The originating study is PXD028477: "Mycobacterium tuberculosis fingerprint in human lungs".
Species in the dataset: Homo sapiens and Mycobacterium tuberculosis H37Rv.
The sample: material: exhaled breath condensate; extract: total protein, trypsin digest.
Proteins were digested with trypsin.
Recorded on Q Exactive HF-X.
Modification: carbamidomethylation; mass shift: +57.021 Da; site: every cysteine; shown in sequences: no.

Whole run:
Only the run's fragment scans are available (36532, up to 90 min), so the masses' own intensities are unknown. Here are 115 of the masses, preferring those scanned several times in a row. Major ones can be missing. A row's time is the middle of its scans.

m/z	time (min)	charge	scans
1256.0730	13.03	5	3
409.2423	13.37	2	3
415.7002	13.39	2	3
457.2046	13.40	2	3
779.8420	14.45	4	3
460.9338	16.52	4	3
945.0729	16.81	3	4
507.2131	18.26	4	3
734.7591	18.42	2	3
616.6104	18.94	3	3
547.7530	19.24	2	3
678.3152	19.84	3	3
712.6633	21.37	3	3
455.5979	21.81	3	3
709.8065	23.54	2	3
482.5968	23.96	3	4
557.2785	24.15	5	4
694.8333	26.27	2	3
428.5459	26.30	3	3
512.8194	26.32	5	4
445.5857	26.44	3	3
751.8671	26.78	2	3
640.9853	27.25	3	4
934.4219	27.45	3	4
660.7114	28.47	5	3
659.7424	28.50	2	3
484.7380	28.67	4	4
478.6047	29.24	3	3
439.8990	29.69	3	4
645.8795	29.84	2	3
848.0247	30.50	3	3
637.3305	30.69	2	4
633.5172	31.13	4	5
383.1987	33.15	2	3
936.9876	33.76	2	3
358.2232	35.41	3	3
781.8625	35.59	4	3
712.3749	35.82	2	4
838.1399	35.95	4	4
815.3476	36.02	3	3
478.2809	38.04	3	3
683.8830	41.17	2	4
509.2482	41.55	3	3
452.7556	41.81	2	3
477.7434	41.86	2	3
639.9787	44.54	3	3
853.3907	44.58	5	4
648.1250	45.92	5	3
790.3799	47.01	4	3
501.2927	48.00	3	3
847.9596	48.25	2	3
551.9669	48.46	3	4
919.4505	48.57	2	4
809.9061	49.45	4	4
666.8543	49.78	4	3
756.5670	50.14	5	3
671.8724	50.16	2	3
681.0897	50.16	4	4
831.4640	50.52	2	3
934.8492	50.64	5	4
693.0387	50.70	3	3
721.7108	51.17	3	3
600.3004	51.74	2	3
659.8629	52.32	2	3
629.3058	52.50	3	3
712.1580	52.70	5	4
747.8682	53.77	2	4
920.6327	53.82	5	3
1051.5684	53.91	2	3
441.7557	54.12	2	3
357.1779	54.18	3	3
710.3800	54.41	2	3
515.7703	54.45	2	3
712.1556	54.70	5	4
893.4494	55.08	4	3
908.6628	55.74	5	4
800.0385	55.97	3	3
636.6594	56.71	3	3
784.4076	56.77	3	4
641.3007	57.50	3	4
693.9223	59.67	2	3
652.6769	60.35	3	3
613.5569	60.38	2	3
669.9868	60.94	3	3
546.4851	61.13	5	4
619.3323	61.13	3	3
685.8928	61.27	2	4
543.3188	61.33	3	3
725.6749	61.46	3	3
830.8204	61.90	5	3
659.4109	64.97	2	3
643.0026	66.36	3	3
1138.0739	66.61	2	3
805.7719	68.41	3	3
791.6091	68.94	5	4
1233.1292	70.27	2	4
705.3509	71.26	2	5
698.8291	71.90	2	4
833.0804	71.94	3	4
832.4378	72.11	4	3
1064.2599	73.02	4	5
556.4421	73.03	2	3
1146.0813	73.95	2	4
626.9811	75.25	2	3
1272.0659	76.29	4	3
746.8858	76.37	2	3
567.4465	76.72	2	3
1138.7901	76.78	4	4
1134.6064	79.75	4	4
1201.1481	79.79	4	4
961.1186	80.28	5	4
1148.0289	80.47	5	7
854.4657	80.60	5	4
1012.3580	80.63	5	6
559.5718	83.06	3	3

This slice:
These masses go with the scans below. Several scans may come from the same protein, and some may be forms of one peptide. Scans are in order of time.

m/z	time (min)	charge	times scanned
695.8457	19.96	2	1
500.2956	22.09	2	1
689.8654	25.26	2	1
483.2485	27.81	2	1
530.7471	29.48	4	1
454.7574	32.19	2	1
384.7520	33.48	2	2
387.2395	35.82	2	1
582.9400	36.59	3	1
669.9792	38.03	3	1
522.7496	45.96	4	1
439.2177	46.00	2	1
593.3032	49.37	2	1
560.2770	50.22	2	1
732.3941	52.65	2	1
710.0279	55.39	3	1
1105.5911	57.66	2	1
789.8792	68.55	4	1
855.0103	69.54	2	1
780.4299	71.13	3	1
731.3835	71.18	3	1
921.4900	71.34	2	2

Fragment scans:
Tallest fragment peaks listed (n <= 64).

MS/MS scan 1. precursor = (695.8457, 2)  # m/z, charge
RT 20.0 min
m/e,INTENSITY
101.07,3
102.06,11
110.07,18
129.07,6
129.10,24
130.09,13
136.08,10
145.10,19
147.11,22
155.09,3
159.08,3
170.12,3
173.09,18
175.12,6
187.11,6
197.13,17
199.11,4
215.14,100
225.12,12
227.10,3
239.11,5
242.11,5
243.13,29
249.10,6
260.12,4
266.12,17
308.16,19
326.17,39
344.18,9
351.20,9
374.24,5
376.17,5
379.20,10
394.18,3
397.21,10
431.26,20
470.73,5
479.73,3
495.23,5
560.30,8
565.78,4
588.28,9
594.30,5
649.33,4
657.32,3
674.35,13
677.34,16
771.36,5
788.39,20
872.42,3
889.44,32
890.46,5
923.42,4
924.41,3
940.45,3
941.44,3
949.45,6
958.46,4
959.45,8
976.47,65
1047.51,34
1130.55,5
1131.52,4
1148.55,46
Possible sequences:
1. EITASTNNEGNLK (99%)
Protein: Apolipoprotein B-100 (APOB, P04114)
Explained peaks: 147.11 (y1) | 374.24 (y3) | 431.26 (y4) | 560.30 (y5) | 674.35 (y6) | 788.39 (y7) | 889.44 (y8) | 976.47 (y9) | 1047.51 (y10) | 1148.55 (y11) | 243.13 (b2) | 344.18 (b3) | 129.10 (y1-18) | 130.09 (y1-17) | 657.32 (y6-17) | 771.36 (y7-17) | 872.42 (y8-17) | 958.46 (y9-18) | 959.45 (y9-17) | 479.73 (y9-18^2) | 1130.55 (y11-18) | 1131.52 (y11-17) | 565.78 (y11-18^2) | 225.12 (b2-18) | 326.17 (b3-18) | 397.21 (b4-18) | 102.06 (a1) | 215.14 (a2) | 145.10 (internal-TA-28) | 159.08 (internal-AS) | 173.09 (internal-TA) | 242.11 (internal-TAS-18) | 260.12 (internal-TAS)

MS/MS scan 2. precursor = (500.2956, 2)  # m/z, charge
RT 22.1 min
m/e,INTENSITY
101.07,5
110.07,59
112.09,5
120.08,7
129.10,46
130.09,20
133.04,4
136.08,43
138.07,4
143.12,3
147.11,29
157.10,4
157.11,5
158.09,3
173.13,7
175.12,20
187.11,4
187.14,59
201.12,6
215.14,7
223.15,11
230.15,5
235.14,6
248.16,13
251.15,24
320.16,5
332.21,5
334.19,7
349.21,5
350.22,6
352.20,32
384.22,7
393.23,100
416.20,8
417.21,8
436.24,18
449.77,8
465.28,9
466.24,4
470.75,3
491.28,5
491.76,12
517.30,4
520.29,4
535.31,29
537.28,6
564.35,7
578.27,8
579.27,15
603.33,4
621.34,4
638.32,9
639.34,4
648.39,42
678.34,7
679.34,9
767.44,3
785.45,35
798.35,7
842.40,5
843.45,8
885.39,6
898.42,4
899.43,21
Possible sequences:
1. TLHLVSTTK (99%)
Protein: Apolipoprotein B-100 (APOB, P04114)
Explained peaks: 147.11 (y1) | 248.16 (y2) | 349.21 (y3) | 436.24 (y4) | 535.31 (y5) | 648.39 (y6) | 785.45 (y7) | 393.23 (y7^2) | 449.77 (y8^2) | 215.14 (b2) | 352.20 (b3) | 465.28 (b4) | 564.35 (b5) | 129.10 (y1-18) | 130.09 (y1-17) | 230.15 (y2-18) | 517.30 (y5-18) | 767.44 (y7-18) | 384.22 (y7-18^2) | 334.19 (b3-18) | 187.14 (a2) | 187.11 (internal-VS) | 223.15 (internal-LH-28) | 251.15 (internal-LH) | 350.22 (internal-HLV) | 110.07 (immonium H)

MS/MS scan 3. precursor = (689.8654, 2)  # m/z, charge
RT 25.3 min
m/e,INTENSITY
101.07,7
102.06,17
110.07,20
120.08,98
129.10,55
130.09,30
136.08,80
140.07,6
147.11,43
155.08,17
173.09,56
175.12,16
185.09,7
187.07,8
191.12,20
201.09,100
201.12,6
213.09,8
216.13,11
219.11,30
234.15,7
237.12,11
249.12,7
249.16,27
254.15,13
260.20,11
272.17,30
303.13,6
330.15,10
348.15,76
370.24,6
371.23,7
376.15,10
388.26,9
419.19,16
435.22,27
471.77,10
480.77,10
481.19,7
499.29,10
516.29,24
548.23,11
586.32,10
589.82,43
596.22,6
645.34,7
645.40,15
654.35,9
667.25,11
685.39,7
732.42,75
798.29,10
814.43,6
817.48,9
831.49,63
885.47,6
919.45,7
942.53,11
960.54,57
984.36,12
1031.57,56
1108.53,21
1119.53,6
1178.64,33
Possible sequences: no peptide assigned

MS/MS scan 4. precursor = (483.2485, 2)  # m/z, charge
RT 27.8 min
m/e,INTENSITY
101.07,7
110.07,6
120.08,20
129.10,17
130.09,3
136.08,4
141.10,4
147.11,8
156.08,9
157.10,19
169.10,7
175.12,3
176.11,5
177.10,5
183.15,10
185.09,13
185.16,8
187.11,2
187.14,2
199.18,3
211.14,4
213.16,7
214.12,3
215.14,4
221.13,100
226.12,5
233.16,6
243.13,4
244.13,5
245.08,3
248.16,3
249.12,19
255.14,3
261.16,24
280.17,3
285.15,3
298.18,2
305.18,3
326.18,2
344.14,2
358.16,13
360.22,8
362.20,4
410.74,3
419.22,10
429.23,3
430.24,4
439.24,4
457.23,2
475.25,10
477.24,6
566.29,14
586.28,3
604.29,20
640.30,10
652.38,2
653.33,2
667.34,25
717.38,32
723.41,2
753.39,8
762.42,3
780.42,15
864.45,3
Possible sequences:
1. TFIEDVNK (99%)
Protein: Apolipoprotein B-100 (APOB, P04114)
Explained peaks: 147.11 (y1) | 261.16 (y2) | 360.22 (y3) | 475.25 (y4) | 604.29 (y5) | 717.38 (y6) | 864.45 (y7) | 249.12 (b2) | 362.20 (b3) | 129.10 (y1-18) | 130.09 (y1-17) | 244.13 (y2-17) | 586.28 (y5-18) | 221.13 (a2) | 214.12 (internal-VN) | 215.14 (internal-IE-28) | 243.13 (internal-IE) | 245.08 (internal-ED) | 344.14 (internal-EDV) | 358.16 (internal-IED) | 457.23 (internal-IEDV) | 120.08 (immonium F)

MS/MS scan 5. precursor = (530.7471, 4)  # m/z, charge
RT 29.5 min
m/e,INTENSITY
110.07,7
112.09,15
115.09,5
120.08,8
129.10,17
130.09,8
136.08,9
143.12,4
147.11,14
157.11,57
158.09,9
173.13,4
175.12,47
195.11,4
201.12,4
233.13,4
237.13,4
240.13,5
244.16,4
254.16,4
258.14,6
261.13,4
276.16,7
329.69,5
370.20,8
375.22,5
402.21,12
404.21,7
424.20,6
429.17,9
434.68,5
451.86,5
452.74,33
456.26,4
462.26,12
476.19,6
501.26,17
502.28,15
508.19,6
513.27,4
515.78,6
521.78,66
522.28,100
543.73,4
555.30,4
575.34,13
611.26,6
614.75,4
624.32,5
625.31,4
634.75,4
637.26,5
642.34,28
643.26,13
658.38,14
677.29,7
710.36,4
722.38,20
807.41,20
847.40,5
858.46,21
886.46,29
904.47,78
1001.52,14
Possible sequences:
1. DDKHEQDM[Oxidation]VNGIM[Oxidation]LSVEK (99%)
Protein: Apolipoprotein B-100 (APOB, P04114)
Explained peaks: 147.11 (y1) | 276.16 (y2) | 375.22 (y3) | 462.26 (y4) | 575.34 (y5) | 722.38 (y6) | 434.68 (b7^2) | 508.19 (b8^2) | 614.75 (b10^2) | 643.26 (b11^2) | 429.17 (b11^3) | 129.10 (y1-18) | 130.09 (y1-17) | 258.14 (y2-18) | 658.38 (y6-64) | 634.75 (b11-17^2) | 110.07 (immonium H)

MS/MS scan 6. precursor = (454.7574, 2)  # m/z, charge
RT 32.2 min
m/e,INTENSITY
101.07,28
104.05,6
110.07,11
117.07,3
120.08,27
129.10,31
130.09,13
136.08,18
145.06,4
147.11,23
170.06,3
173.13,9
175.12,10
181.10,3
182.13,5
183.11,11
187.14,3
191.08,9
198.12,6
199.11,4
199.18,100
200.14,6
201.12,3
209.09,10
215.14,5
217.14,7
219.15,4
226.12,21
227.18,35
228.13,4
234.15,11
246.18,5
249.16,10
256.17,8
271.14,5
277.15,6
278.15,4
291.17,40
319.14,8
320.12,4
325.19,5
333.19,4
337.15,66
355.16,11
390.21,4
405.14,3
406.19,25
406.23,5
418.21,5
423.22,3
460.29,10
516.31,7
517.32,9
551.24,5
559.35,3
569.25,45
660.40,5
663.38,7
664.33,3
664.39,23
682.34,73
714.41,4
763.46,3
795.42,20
Possible sequences: unknown

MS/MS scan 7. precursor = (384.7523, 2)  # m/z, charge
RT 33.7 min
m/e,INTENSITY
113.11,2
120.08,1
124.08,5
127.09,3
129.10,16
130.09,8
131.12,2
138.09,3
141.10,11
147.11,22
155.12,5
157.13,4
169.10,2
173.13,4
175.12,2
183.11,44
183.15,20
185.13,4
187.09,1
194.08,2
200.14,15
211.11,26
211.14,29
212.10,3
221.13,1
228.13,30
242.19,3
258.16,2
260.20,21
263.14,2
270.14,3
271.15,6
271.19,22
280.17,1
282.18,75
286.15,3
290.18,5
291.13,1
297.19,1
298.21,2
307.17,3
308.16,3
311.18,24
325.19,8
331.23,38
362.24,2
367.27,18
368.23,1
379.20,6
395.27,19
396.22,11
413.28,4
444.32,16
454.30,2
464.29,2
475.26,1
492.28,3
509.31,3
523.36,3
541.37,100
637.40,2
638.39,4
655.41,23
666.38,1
Possible sequences:
1. INPLALK (95%)
Protein: Apolipoprotein B-100 (APOB, P04114)
Explained peaks: 147.11 (y1) | 260.20 (y2) | 331.23 (y3) | 444.32 (y4) | 541.37 (y5) | 271.19 (y5^2) | 655.41 (y6) | 228.13 (b2) | 325.19 (b3) | 509.31 (b5) | 129.10 (y1-18) | 130.09 (y1-17) | 242.19 (y2-18) | 638.39 (y6-17) | 211.11 (b2-17) | 307.17 (b3-18) | 308.16 (b3-17) | 492.28 (b5-17) | 200.14 (a2) | 297.19 (a3) | 157.13 (internal-LA-28) | 183.15 (internal-PL-28) | 185.13 (internal-LA) | 211.14 (internal-PL) | 212.10 (internal-NP) | 282.18 (internal-PLA) | 298.21 (internal-LAL) | 395.27 (internal-PLAL) | 396.22 (internal-NPLA)

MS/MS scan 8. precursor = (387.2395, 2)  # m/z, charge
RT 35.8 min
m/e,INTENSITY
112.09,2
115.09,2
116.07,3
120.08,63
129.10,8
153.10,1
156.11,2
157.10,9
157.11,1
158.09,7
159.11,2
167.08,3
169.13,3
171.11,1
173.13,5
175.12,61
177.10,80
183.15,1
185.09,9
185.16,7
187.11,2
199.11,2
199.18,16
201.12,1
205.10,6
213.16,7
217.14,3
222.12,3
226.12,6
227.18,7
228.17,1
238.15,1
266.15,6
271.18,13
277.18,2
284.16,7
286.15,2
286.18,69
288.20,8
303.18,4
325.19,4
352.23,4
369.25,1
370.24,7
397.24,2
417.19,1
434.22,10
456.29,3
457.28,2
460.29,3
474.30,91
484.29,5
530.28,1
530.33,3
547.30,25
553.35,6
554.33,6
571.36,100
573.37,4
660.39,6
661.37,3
Possible sequences:
1. LLLMGAR (85%)
Protein: Apolipoprotein B-100 (APOB, P04114)
Explained peaks: 175.12 (y1) | 303.18 (y3) | 434.22 (y4) | 547.30 (y5) | 660.39 (y6) | 227.18 (b2) | 157.11 (y1-18) | 158.09 (y1-17) | 286.15 (y3-17) | 417.19 (y4-17) | 530.28 (y5-17) | 199.18 (a2) | 112.09 (immonium R-17)

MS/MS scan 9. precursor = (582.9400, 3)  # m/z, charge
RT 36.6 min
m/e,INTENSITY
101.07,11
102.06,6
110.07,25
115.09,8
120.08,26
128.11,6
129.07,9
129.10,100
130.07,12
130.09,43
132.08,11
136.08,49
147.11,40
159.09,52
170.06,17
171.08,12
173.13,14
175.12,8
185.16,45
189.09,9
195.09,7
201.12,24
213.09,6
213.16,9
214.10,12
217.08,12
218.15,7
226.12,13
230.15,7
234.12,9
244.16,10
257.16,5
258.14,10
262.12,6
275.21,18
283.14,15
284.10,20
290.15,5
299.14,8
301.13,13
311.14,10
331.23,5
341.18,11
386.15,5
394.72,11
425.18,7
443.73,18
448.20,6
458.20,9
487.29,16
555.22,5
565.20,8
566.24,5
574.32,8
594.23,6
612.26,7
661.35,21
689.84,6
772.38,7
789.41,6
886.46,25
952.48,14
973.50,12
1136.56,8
Possible sequences:
1. WNFYYSPQSSPDKK (99%)
Protein: Apolipoprotein B-100 (APOB, P04114)
Explained peaks: 147.11 (y1) | 275.21 (y2) | 487.29 (y4) | 574.32 (y5) | 661.35 (y6) | 789.41 (y7) | 886.46 (y8) | 443.73 (y8^2) | 973.50 (y9) | 1136.56 (y10) | 301.13 (b2) | 448.20 (b3) | 129.10 (y1-18) | 130.09 (y1-17) | 772.38 (y7-17) | 284.10 (b2-17) | 594.23 (b4-17) | 213.09 (internal-PD) | 226.12 (internal-PQ) | 234.12 (internal-NF-28) | 262.12 (internal-NF) | 283.14 (internal-FY-28) | 311.14 (internal-FY) | 341.18 (internal-PDK) | 425.18 (internal-NFY) | 612.26 (internal-PQSSPD) | 101.07 (immonium Q) | 120.08 (immonium F) | 136.08 (immonium Y) | 159.09 (immonium W)

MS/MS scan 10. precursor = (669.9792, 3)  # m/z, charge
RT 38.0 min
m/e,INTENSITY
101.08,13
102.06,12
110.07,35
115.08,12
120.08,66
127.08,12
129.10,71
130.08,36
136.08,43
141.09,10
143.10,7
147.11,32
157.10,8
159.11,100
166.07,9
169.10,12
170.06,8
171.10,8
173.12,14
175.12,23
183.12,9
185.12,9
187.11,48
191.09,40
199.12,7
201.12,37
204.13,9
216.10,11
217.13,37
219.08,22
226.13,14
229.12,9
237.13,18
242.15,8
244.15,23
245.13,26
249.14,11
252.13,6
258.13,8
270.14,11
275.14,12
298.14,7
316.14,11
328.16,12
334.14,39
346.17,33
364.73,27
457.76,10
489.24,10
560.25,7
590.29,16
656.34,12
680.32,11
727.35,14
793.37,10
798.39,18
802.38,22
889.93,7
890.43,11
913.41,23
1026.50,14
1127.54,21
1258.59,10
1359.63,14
Possible sequences:
1. SVM[Oxidation]APFTMTIDAHTNGNGK (99%)
Protein: Apolipoprotein B-100 (APOB, P04114)
Explained peaks: 147.11 (y1) | 204.13 (y2) | 489.24 (y5) | 590.29 (y6) | 727.35 (y7) | 798.39 (y8) | 913.41 (y9) | 1026.50 (y10) | 1127.54 (y11) | 1258.59 (y12) | 1359.63 (y13) | 680.32 (y13^2) | 802.38 (y15^2) | 187.11 (b2) | 334.14 (b3) | 793.37 (y15-18^2) | 316.14 (b3-18) | 110.07 (immonium H)

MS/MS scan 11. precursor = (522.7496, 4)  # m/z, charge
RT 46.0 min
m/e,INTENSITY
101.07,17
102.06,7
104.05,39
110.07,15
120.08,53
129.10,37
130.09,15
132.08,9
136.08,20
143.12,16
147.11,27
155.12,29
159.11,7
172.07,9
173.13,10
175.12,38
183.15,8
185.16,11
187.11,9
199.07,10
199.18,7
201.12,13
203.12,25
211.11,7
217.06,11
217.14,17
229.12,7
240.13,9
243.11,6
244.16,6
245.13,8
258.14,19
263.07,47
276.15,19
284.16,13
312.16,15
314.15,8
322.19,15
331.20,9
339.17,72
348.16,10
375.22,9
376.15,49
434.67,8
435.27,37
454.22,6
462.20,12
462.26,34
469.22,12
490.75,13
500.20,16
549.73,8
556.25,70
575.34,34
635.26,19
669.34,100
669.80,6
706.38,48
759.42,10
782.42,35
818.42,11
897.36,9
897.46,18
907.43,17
Relative to scan 5, this peptide measures about 31.99 Da lighter. Shared peaks include that scan's b7^2, y1, y2, y3, y4 and y5.
Possible sequences:
1. DDKHEQDMVNGIMLSVEK (99%)
Protein: Apolipoprotein B-100 (APOB, P04114)
Explained peaks: 147.11 (y1) | 276.15 (y2) | 375.22 (y3) | 462.26 (y4) | 575.34 (y5) | 706.38 (y6) | 434.67 (b7^2) | 500.20 (b8^2) | 549.73 (b9^2) | 635.26 (b11^2) | 129.10 (y1-18) | 130.09 (y1-17) | 258.14 (y2-18) | 101.07 (immonium Q) | 102.06 (immonium E) | 104.05 (immonium M) | 110.07 (immonium H)
Likely also present: M[Oxidation]DILSYMR (2+), giving 175.12 (y1) | 263.07 (b2) | 376.15 (b3) | 469.22 (y3) | 556.25 (y4) | 669.34 (y5) | 782.42 (y6)

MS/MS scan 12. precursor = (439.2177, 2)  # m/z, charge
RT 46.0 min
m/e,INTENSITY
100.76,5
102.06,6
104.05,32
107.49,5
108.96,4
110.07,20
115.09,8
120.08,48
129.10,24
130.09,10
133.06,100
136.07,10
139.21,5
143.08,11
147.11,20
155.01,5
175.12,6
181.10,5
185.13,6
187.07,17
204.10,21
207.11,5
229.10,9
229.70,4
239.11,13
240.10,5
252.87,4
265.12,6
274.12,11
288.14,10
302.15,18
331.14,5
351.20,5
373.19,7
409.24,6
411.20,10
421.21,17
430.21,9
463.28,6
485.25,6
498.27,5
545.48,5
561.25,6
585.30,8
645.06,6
Possible sequences:
1. AAMVGMLAN (99%)
Protein: Angiotensinogen (AGT, P01019)
Explained peaks: 133.06 (y1) | 204.10 (y2) | 143.08 (b2) | 274.12 (b3) | 373.19 (b4) | 430.21 (b5) | 561.25 (b6) | 187.07 (y2-17) | 115.09 (a2) | 185.13 (internal-LA) | 288.14 (internal-MVG) | 302.15 (internal-AMV) | 104.05 (immonium M)

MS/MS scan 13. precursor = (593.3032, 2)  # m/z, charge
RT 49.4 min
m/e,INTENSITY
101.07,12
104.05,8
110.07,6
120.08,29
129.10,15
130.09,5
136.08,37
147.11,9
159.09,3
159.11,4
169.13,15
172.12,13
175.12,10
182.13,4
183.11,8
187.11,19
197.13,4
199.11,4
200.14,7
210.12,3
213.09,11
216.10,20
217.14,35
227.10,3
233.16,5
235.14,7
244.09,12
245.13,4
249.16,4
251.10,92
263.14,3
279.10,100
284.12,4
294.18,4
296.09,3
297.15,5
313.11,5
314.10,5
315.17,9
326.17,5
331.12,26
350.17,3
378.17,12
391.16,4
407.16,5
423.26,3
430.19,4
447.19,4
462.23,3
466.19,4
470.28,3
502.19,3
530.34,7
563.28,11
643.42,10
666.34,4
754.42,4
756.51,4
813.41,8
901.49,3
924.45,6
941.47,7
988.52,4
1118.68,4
Possible sequences:
1. MIQFDQYIK (80%)
Protein: Apolipoprotein B-100 (APOB, P04114), if the peptide is right
Explained peaks: 147.11 (y1) | 423.26 (y3) | 666.34 (y5) | 813.41 (y6) | 941.47 (y7) | 245.13 (b2) | 129.10 (y1-18) | 130.09 (y1-17) | 924.45 (y7-17) | 462.23 (y7-18^2) | 217.14 (a2) | 391.16 (internal-QFD) | 407.16 (internal-DQY) | 101.07 (immonium Q) | 104.05 (immonium M) | 120.08 (immonium F) | 136.08 (immonium Y)

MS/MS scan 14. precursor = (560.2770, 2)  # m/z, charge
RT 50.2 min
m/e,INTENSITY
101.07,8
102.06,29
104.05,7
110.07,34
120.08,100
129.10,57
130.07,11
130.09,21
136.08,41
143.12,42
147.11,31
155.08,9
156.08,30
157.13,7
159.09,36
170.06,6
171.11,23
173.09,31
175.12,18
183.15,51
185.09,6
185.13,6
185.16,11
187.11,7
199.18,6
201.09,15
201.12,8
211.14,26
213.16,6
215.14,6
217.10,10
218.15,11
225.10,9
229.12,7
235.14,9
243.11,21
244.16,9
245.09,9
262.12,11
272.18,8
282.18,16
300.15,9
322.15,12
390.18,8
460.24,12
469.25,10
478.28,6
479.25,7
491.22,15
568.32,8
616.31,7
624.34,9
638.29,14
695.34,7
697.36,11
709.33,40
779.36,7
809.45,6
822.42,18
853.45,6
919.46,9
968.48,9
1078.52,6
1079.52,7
Possible sequences:
1. AEPLAFTFSH (99%)
Protein: Apolipoprotein B-100 (APOB, P04114)
Explained peaks: 156.08 (y1) | 243.11 (y2) | 390.18 (y3) | 491.22 (y4) | 638.29 (y5) | 709.33 (y6) | 822.42 (y7) | 919.46 (y8) | 460.24 (y8^2) | 201.09 (b2) | 225.10 (y2-18) | 173.09 (a2) | 282.18 (internal-PLA) | 102.06 (immonium E) | 110.07 (immonium H) | 120.08 (immonium F)

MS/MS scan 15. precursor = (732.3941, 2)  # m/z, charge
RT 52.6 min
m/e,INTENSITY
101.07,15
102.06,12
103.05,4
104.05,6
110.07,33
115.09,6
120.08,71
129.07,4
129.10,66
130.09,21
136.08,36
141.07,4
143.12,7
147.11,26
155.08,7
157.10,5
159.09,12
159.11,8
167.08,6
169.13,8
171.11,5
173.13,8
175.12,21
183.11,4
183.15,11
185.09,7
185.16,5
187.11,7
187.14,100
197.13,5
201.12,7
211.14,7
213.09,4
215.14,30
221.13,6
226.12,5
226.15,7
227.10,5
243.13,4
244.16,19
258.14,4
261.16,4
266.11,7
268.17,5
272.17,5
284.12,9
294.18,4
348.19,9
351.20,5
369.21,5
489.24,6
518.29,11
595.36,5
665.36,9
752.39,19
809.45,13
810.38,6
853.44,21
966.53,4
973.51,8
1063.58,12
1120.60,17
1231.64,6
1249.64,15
Possible sequences:
1. TIEGPLTSFGLSNK (99%)
Protein: Apolipoprotein B-100 (APOB, P04114)
Explained peaks: 147.11 (y1) | 261.16 (y2) | 348.19 (y3) | 518.29 (y5) | 665.36 (y6) | 752.39 (y7) | 853.44 (y8) | 966.53 (y9) | 1063.58 (y10) | 1120.60 (y11) | 1249.64 (y12) | 215.14 (b2) | 129.10 (y1-18) | 130.09 (y1-17) | 1231.64 (y12-18) | 197.13 (b2-18) | 187.14 (a2) | 143.12 (internal-GL-28) | 155.08 (internal-GP) | 171.11 (internal-GL) | 173.13 (internal-LS-28) | 183.11 (internal-LS-18) | 183.15 (internal-PL-28) | 201.12 (internal-LS) | 211.14 (internal-PL) | 243.13 (internal-IE) | 258.14 (internal-GLS) | 266.11 (internal-EGP-18) | 268.17 (internal-GPL) | 284.12 (internal-EGP) | 369.21 (internal-GPLT) | 102.06 (immonium E) | 120.08 (immonium F)

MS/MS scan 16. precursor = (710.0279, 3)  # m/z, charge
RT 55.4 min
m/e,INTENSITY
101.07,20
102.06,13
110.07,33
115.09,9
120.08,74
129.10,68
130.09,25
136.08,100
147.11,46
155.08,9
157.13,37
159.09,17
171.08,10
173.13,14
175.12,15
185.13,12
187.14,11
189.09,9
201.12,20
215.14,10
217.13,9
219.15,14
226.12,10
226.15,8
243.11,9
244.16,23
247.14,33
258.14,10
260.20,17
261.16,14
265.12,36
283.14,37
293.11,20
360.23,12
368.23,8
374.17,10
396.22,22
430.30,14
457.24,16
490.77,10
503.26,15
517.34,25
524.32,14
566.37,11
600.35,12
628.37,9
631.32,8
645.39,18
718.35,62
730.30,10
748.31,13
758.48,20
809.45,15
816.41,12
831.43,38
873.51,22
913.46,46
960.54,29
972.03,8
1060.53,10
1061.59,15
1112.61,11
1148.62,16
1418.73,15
Possible sequences:
1. YEDGTLSLTSTSDLQSGIIK (99%)
Protein: Apolipoprotein B-100 (APOB, P04114)
Explained peaks: 147.11 (y1) | 260.20 (y2) | 187.14 (y3^2) | 430.30 (y4) | 517.34 (y5) | 645.39 (y6) | 758.48 (y7) | 873.51 (y8) | 960.54 (y9) | 1061.59 (y10) | 1148.62 (y11) | 293.11 (b2) | 129.10 (y1-18) | 130.09 (y1-17) | 628.37 (y6-17) | 748.31 (b7-18) | 265.12 (a2) | 258.14 (internal-SGI) | 101.07 (immonium Q) | 102.06 (immonium E) | 136.08 (immonium Y)

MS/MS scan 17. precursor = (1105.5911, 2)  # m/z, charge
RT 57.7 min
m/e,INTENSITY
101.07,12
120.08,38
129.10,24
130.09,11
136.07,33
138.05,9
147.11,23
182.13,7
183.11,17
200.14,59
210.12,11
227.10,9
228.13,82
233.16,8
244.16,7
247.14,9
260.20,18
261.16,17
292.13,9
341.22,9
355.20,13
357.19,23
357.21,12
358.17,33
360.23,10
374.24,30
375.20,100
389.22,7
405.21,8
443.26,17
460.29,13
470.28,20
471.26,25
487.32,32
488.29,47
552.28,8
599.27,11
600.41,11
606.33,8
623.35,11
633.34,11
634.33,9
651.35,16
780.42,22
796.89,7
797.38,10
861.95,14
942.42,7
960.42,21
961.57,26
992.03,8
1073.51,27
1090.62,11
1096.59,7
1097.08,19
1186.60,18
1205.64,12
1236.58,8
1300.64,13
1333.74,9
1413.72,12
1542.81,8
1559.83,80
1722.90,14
Possible sequences:
1. QVFLYPEKDEPTYILNIK (99%)
Protein: Apolipoprotein B-100 (APOB, P04114)
Explained peaks: 147.11 (y1) | 260.20 (y2) | 374.24 (y3) | 487.32 (y4) | 600.41 (y5) | 961.57 (y8) | 1090.62 (y9) | 1205.64 (y10) | 1333.74 (y11) | 1559.83 (y13) | 780.42 (y13^2) | 1722.90 (y14) | 861.95 (y14^2) | 992.03 (y16^2) | 228.13 (b2) | 375.20 (b3) | 488.29 (b4) | 651.35 (b5) | 129.10 (y1-18) | 130.09 (y1-17) | 357.21 (y3-17) | 1542.81 (y13-17) | 210.12 (b2-18) | 357.19 (b3-18) | 358.17 (b3-17) | 470.28 (b4-18) | 471.26 (b4-17) | 633.34 (b5-18) | 634.33 (b5-17) | 796.89 (b13-18^2) | 797.38 (b13-17^2) | 101.07 (a1) | 200.14 (a2) | 460.29 (a4) | 623.35 (a5) | 1096.59 (prec-18^2) | 1097.08 (prec-17^2) | 227.10 (internal-PE) | 233.16 (internal-FL-28) | 247.14 (internal-VF) | 261.16 (internal-FL) | 341.22 (internal-ILN) | 355.20 (internal-PEK) | 360.23 (internal-VFL) | 599.27 (internal-PEKDE) | 120.08 (immonium F) | 136.07 (immonium Y)

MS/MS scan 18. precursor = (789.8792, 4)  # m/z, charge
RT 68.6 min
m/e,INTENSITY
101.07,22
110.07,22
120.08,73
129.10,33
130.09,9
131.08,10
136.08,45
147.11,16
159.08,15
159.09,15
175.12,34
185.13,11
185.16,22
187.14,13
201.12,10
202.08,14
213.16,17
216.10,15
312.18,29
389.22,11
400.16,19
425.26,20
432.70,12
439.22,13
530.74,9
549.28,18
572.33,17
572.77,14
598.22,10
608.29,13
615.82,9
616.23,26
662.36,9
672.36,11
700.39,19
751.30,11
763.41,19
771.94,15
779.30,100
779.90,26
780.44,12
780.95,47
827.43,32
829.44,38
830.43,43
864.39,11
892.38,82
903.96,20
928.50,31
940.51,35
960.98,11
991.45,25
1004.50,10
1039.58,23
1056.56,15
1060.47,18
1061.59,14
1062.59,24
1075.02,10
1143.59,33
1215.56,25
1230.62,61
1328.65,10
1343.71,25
Possible sequences:
1. DFHSEYIVSASNFTSQLSSQVEQFLHR (99%)
Protein: Apolipoprotein B-100 (APOB, P04114)
Explained peaks: 175.12 (y1) | 312.18 (y2) | 425.26 (y3) | 572.33 (y4) | 700.39 (y5) | 928.50 (y7) | 1056.56 (y8) | 1143.59 (y9) | 1230.62 (y10) | 615.82 (y10^2) | 1343.71 (y11) | 672.36 (y11^2) | 779.90 (y13^2) | 830.43 (y14^2) | 903.96 (y15^2) | 960.98 (y16^2) | 1004.50 (y17^2) | 400.16 (b3) | 616.23 (b5) | 779.30 (b6) | 892.38 (b7) | 991.45 (b8) | 1075.02 (y19-17^2) | 598.22 (b5-18) | 1060.47 (b9-18) | 530.74 (b9-18^2) | 751.30 (a6) | 864.39 (a7) | 131.08 (internal-SA-28) | 159.08 (internal-SA) | 185.16 (internal-IV-28) | 201.12 (internal-LS) | 202.08 (internal-SN) | 213.16 (internal-IV) | 216.10 (internal-SQ) | 389.22 (internal-QFL) | 101.07 (immonium Q) | 110.07 (immonium H) | 120.08 (immonium F) | 136.08 (immonium Y)

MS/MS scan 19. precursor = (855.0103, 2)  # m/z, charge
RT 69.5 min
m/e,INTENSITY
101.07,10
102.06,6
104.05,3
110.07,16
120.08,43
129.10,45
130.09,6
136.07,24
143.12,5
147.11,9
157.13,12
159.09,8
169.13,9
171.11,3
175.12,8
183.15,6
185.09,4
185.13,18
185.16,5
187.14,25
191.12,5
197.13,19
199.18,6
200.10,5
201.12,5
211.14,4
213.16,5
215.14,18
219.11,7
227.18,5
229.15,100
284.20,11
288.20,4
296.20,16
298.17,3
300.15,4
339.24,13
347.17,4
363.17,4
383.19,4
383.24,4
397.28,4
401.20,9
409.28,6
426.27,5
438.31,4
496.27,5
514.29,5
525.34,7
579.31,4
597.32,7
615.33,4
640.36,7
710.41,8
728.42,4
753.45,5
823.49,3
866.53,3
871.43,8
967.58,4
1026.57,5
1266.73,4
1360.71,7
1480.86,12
Possible sequences:
1. TLADLTLLDSPIKVPL (90%)
Protein: Apolipoprotein B-100 (APOB, P04114)
Explained peaks: 229.15 (y2) | 215.14 (b2) | 401.20 (b4) | 514.29 (b5) | 615.33 (b6) | 728.42 (b7) | 1480.86 (b14) | 211.14 (y2-18) | 438.31 (y4-18) | 197.13 (b2-18) | 383.19 (b4-18) | 496.27 (b5-18) | 597.32 (b6-18) | 710.41 (b7-18) | 823.49 (b8-18) | 187.14 (a2) | 298.17 (internal-SPI) | 300.15 (internal-LAD) | 339.24 (internal-PIK) | 426.27 (internal-SPIK)

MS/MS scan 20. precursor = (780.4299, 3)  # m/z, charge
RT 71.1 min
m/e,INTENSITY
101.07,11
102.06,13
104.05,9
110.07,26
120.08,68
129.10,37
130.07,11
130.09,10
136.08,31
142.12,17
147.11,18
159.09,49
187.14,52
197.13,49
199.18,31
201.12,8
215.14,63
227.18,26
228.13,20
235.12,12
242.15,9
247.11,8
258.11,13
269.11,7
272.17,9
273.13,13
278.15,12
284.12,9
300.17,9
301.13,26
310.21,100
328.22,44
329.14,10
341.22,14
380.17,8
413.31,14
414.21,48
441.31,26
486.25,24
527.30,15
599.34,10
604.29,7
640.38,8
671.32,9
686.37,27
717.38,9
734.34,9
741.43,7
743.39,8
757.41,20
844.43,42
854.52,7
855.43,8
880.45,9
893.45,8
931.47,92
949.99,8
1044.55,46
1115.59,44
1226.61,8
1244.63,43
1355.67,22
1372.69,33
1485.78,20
Possible sequences:
1. ITLIINWLQEALSSASLAHMK (99%)
Protein: Apolipoprotein B-100 (APOB, P04114)
Explained peaks: 147.11 (y1) | 278.15 (y2) | 486.25 (y4) | 599.34 (y5) | 300.17 (y5^2) | 686.37 (y6) | 757.41 (y7) | 844.43 (y8) | 931.47 (y9) | 1044.55 (y10) | 1115.59 (y11) | 1244.63 (y12) | 1372.69 (y13) | 1485.78 (y14) | 743.39 (y14^2) | 893.45 (y16^2) | 949.99 (y17^2) | 215.14 (b2) | 328.22 (b3) | 441.31 (b4) | 854.52 (b7) | 129.10 (y1-18) | 130.09 (y1-17) | 1355.67 (y13-17) | 197.13 (b2-18) | 310.21 (b3-18) | 187.14 (a2) | 413.31 (a4) | 199.18 (internal-LI-28) | 201.12 (internal-LS) | 227.18 (internal-LI) | 228.13 (internal-IN) | 242.15 (internal-LQ) | 258.11 (internal-QE) | 269.11 (internal-HM) | 273.13 (internal-NW-28) | 301.13 (internal-NW) | 329.14 (internal-QEA) | 341.22 (internal-IIN) | 414.21 (internal-INW) | 527.30 (internal-IINW) | 101.07 (immonium Q) | 102.06 (immonium E) | 104.05 (immonium M) | 110.07 (immonium H) | 159.09 (immonium W)

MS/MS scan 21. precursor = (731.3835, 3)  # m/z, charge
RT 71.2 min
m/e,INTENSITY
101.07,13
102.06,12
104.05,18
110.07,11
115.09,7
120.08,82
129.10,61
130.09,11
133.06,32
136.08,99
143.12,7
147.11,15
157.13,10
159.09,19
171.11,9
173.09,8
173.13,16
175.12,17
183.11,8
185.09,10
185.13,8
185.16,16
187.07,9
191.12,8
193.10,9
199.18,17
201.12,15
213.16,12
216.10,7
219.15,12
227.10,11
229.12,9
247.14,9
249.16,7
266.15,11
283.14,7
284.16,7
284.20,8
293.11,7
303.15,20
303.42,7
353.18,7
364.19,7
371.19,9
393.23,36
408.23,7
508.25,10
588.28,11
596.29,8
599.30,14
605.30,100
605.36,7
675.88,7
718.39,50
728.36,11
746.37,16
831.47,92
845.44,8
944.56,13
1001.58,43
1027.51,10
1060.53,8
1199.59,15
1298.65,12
Possible sequences:
1. PSVSVEFVTNMGIIIPDFAR (99%)
Protein: Apolipoprotein B-100 (APOB, P04114)
Explained peaks: 175.12 (y1) | 393.23 (y3) | 508.25 (y4) | 605.30 (y5) | 303.15 (y5^2) | 718.39 (y6) | 831.47 (y7) | 944.56 (y8) | 1001.58 (y9) | 185.09 (b2) | 284.16 (b3) | 371.19 (b4) | 599.30 (b6) | 746.37 (b7) | 845.44 (b8) | 1060.53 (b10) | 588.28 (y5-17) | 266.15 (b3-18) | 353.18 (b4-18) | 728.36 (b7-18) | 143.12 (internal-GI-28) | 171.11 (internal-GI) | 173.13 (internal-VT-28) | 183.11 (internal-VT-18) | 201.12 (internal-VT) | 216.10 (internal-TN) | 219.15 (internal-FV-28) | 229.12 (internal-VE) | 247.14 (internal-FV) | 284.20 (internal-GII) | 102.06 (immonium E) | 104.05 (immonium M) | 120.08 (immonium F)

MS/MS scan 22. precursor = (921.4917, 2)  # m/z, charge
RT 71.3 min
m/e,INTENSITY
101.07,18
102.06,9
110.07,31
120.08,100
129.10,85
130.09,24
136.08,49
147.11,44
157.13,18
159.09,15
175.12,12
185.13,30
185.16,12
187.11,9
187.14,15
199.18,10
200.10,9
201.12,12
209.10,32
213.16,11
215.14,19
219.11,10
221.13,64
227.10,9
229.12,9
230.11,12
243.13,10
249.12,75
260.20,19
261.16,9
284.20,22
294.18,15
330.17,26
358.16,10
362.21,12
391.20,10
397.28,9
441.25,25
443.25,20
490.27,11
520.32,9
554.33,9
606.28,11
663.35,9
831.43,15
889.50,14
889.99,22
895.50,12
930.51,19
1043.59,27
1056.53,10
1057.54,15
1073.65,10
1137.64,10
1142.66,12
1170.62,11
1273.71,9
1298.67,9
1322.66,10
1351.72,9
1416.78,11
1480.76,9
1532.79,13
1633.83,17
Against scan 4, this peptide measures about 876.49 Da heavier. The peaks in common include that scan's b2, b3 and y1. Moved by the same mass: that scan's y2 to 1137.64 (y9 here), y4 to 1351.72 (y11 here), y5 to 1480.76 (y12 here).
Possible sequences:
1. TFIEDVNKFLDM[Oxidation]LIK (99%)
Protein: Apolipoprotein B-100 (APOB, P04114)
Explained peaks: 147.11 (y1) | 260.20 (y2) | 520.32 (y4) | 895.50 (y7) | 1137.64 (y9) | 1351.72 (y11) | 1480.76 (y12) | 249.12 (b2) | 362.21 (b3) | 606.28 (b5) | 1322.66 (b11) | 129.10 (y1-18) | 130.09 (y1-17) | 1416.78 (y12-64) | 221.13 (a2) | 889.50 (prec-64^2) | 358.16 (internal-IED) | 102.06 (immonium E) | 120.08 (immonium F) | 889.99 (prec-64^2 isotope)

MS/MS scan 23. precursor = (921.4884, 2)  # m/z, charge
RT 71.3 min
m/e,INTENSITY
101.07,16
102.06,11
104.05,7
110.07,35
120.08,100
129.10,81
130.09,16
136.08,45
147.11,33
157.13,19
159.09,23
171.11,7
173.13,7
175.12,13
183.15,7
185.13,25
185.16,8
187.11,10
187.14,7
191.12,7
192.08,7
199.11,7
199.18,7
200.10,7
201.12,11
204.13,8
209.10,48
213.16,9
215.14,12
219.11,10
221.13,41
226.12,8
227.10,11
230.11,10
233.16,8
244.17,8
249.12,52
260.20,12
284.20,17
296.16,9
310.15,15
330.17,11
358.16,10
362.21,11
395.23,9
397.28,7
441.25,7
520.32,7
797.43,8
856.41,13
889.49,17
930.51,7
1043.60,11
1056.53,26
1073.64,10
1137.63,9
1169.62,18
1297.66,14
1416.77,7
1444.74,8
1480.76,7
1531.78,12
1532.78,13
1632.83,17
The same precursor as scan 22 and at about the same time. The peaks in common include that scan's b2, b3, y1, y2, y4, y9 and y12.
Possible sequences:
1. TFIEDVNKFLDM[Oxidation]LIK (90%)
Protein: Apolipoprotein B-100 (APOB, P04114)
Explained peaks: 147.11 (y1) | 260.20 (y2) | 520.32 (y4) | 1137.63 (y9) | 1480.76 (y12) | 797.43 (y13^2) | 249.12 (b2) | 362.21 (b3) | 129.10 (y1-18) | 130.09 (y1-17) | 1073.64 (y9-64) | 1416.77 (y12-64) | 221.13 (a2) | 889.49 (prec-64^2) | 358.16 (internal-IED) | 102.06 (immonium E) | 104.05 (immonium M) | 120.08 (immonium F)

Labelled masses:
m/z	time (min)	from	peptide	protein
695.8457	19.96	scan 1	EITASTNNEGNLK	APOB
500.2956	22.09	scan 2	TLHLVSTTK	APOB
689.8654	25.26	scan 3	unknown	-
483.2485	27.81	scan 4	TFIEDVNK	APOB
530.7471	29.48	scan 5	DDKHEQDM[Oxidation]VNGIM[Oxidation]LSVEK	APOB
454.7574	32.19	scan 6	unknown	-
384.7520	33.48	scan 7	INPLALK	APOB
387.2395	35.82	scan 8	LLLMGAR	APOB
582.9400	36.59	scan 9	WNFYYSPQSSPDKK	APOB
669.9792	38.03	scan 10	SVM[Oxidation]APFTMTIDAHTNGNGK	APOB
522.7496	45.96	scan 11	DDKHEQDMVNGIMLSVEK	APOB
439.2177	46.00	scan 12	AAMVGMLAN	AGT
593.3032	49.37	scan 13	MIQFDQYIK (uncertain)	APOB, if the peptide is right
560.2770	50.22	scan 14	AEPLAFTFSH	APOB
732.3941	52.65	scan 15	TIEGPLTSFGLSNK	APOB
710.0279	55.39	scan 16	YEDGTLSLTSTSDLQSGIIK	APOB
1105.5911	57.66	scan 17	QVFLYPEKDEPTYILNIK	APOB
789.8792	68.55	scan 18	DFHSEYIVSASNFTSQLSSQVEQFLHR	APOB
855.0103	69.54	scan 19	TLADLTLLDSPIKVPL	APOB
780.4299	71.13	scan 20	ITLIINWLQEALSSASLAHMK	APOB
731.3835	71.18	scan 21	PSVSVEFVTNMGIIIPDFAR	APOB
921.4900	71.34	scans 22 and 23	TFIEDVNKFLDM[Oxidation]LIK	APOB

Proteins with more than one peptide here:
- Scans 1, 2, 4, 5, 7, 8, 9, 10, 11, 14, 15, 16, 17, 18, 19, 20, 21, 22 and 23: 17 peptides of Apolipoprotein B-100 (APOB, P04114). These scans cover residues 140-157, 743-760, 798-804, 877-896, 941-949, 1537-1556, 1898-1916, 1935-1944, 2013-2028, 2411-2425, 2489-2509, 2819-2825, 2949-2962, 3045-3057, 4022-4035 and 4420-4446 of its 4563 residues. Scan 13 may belong here too.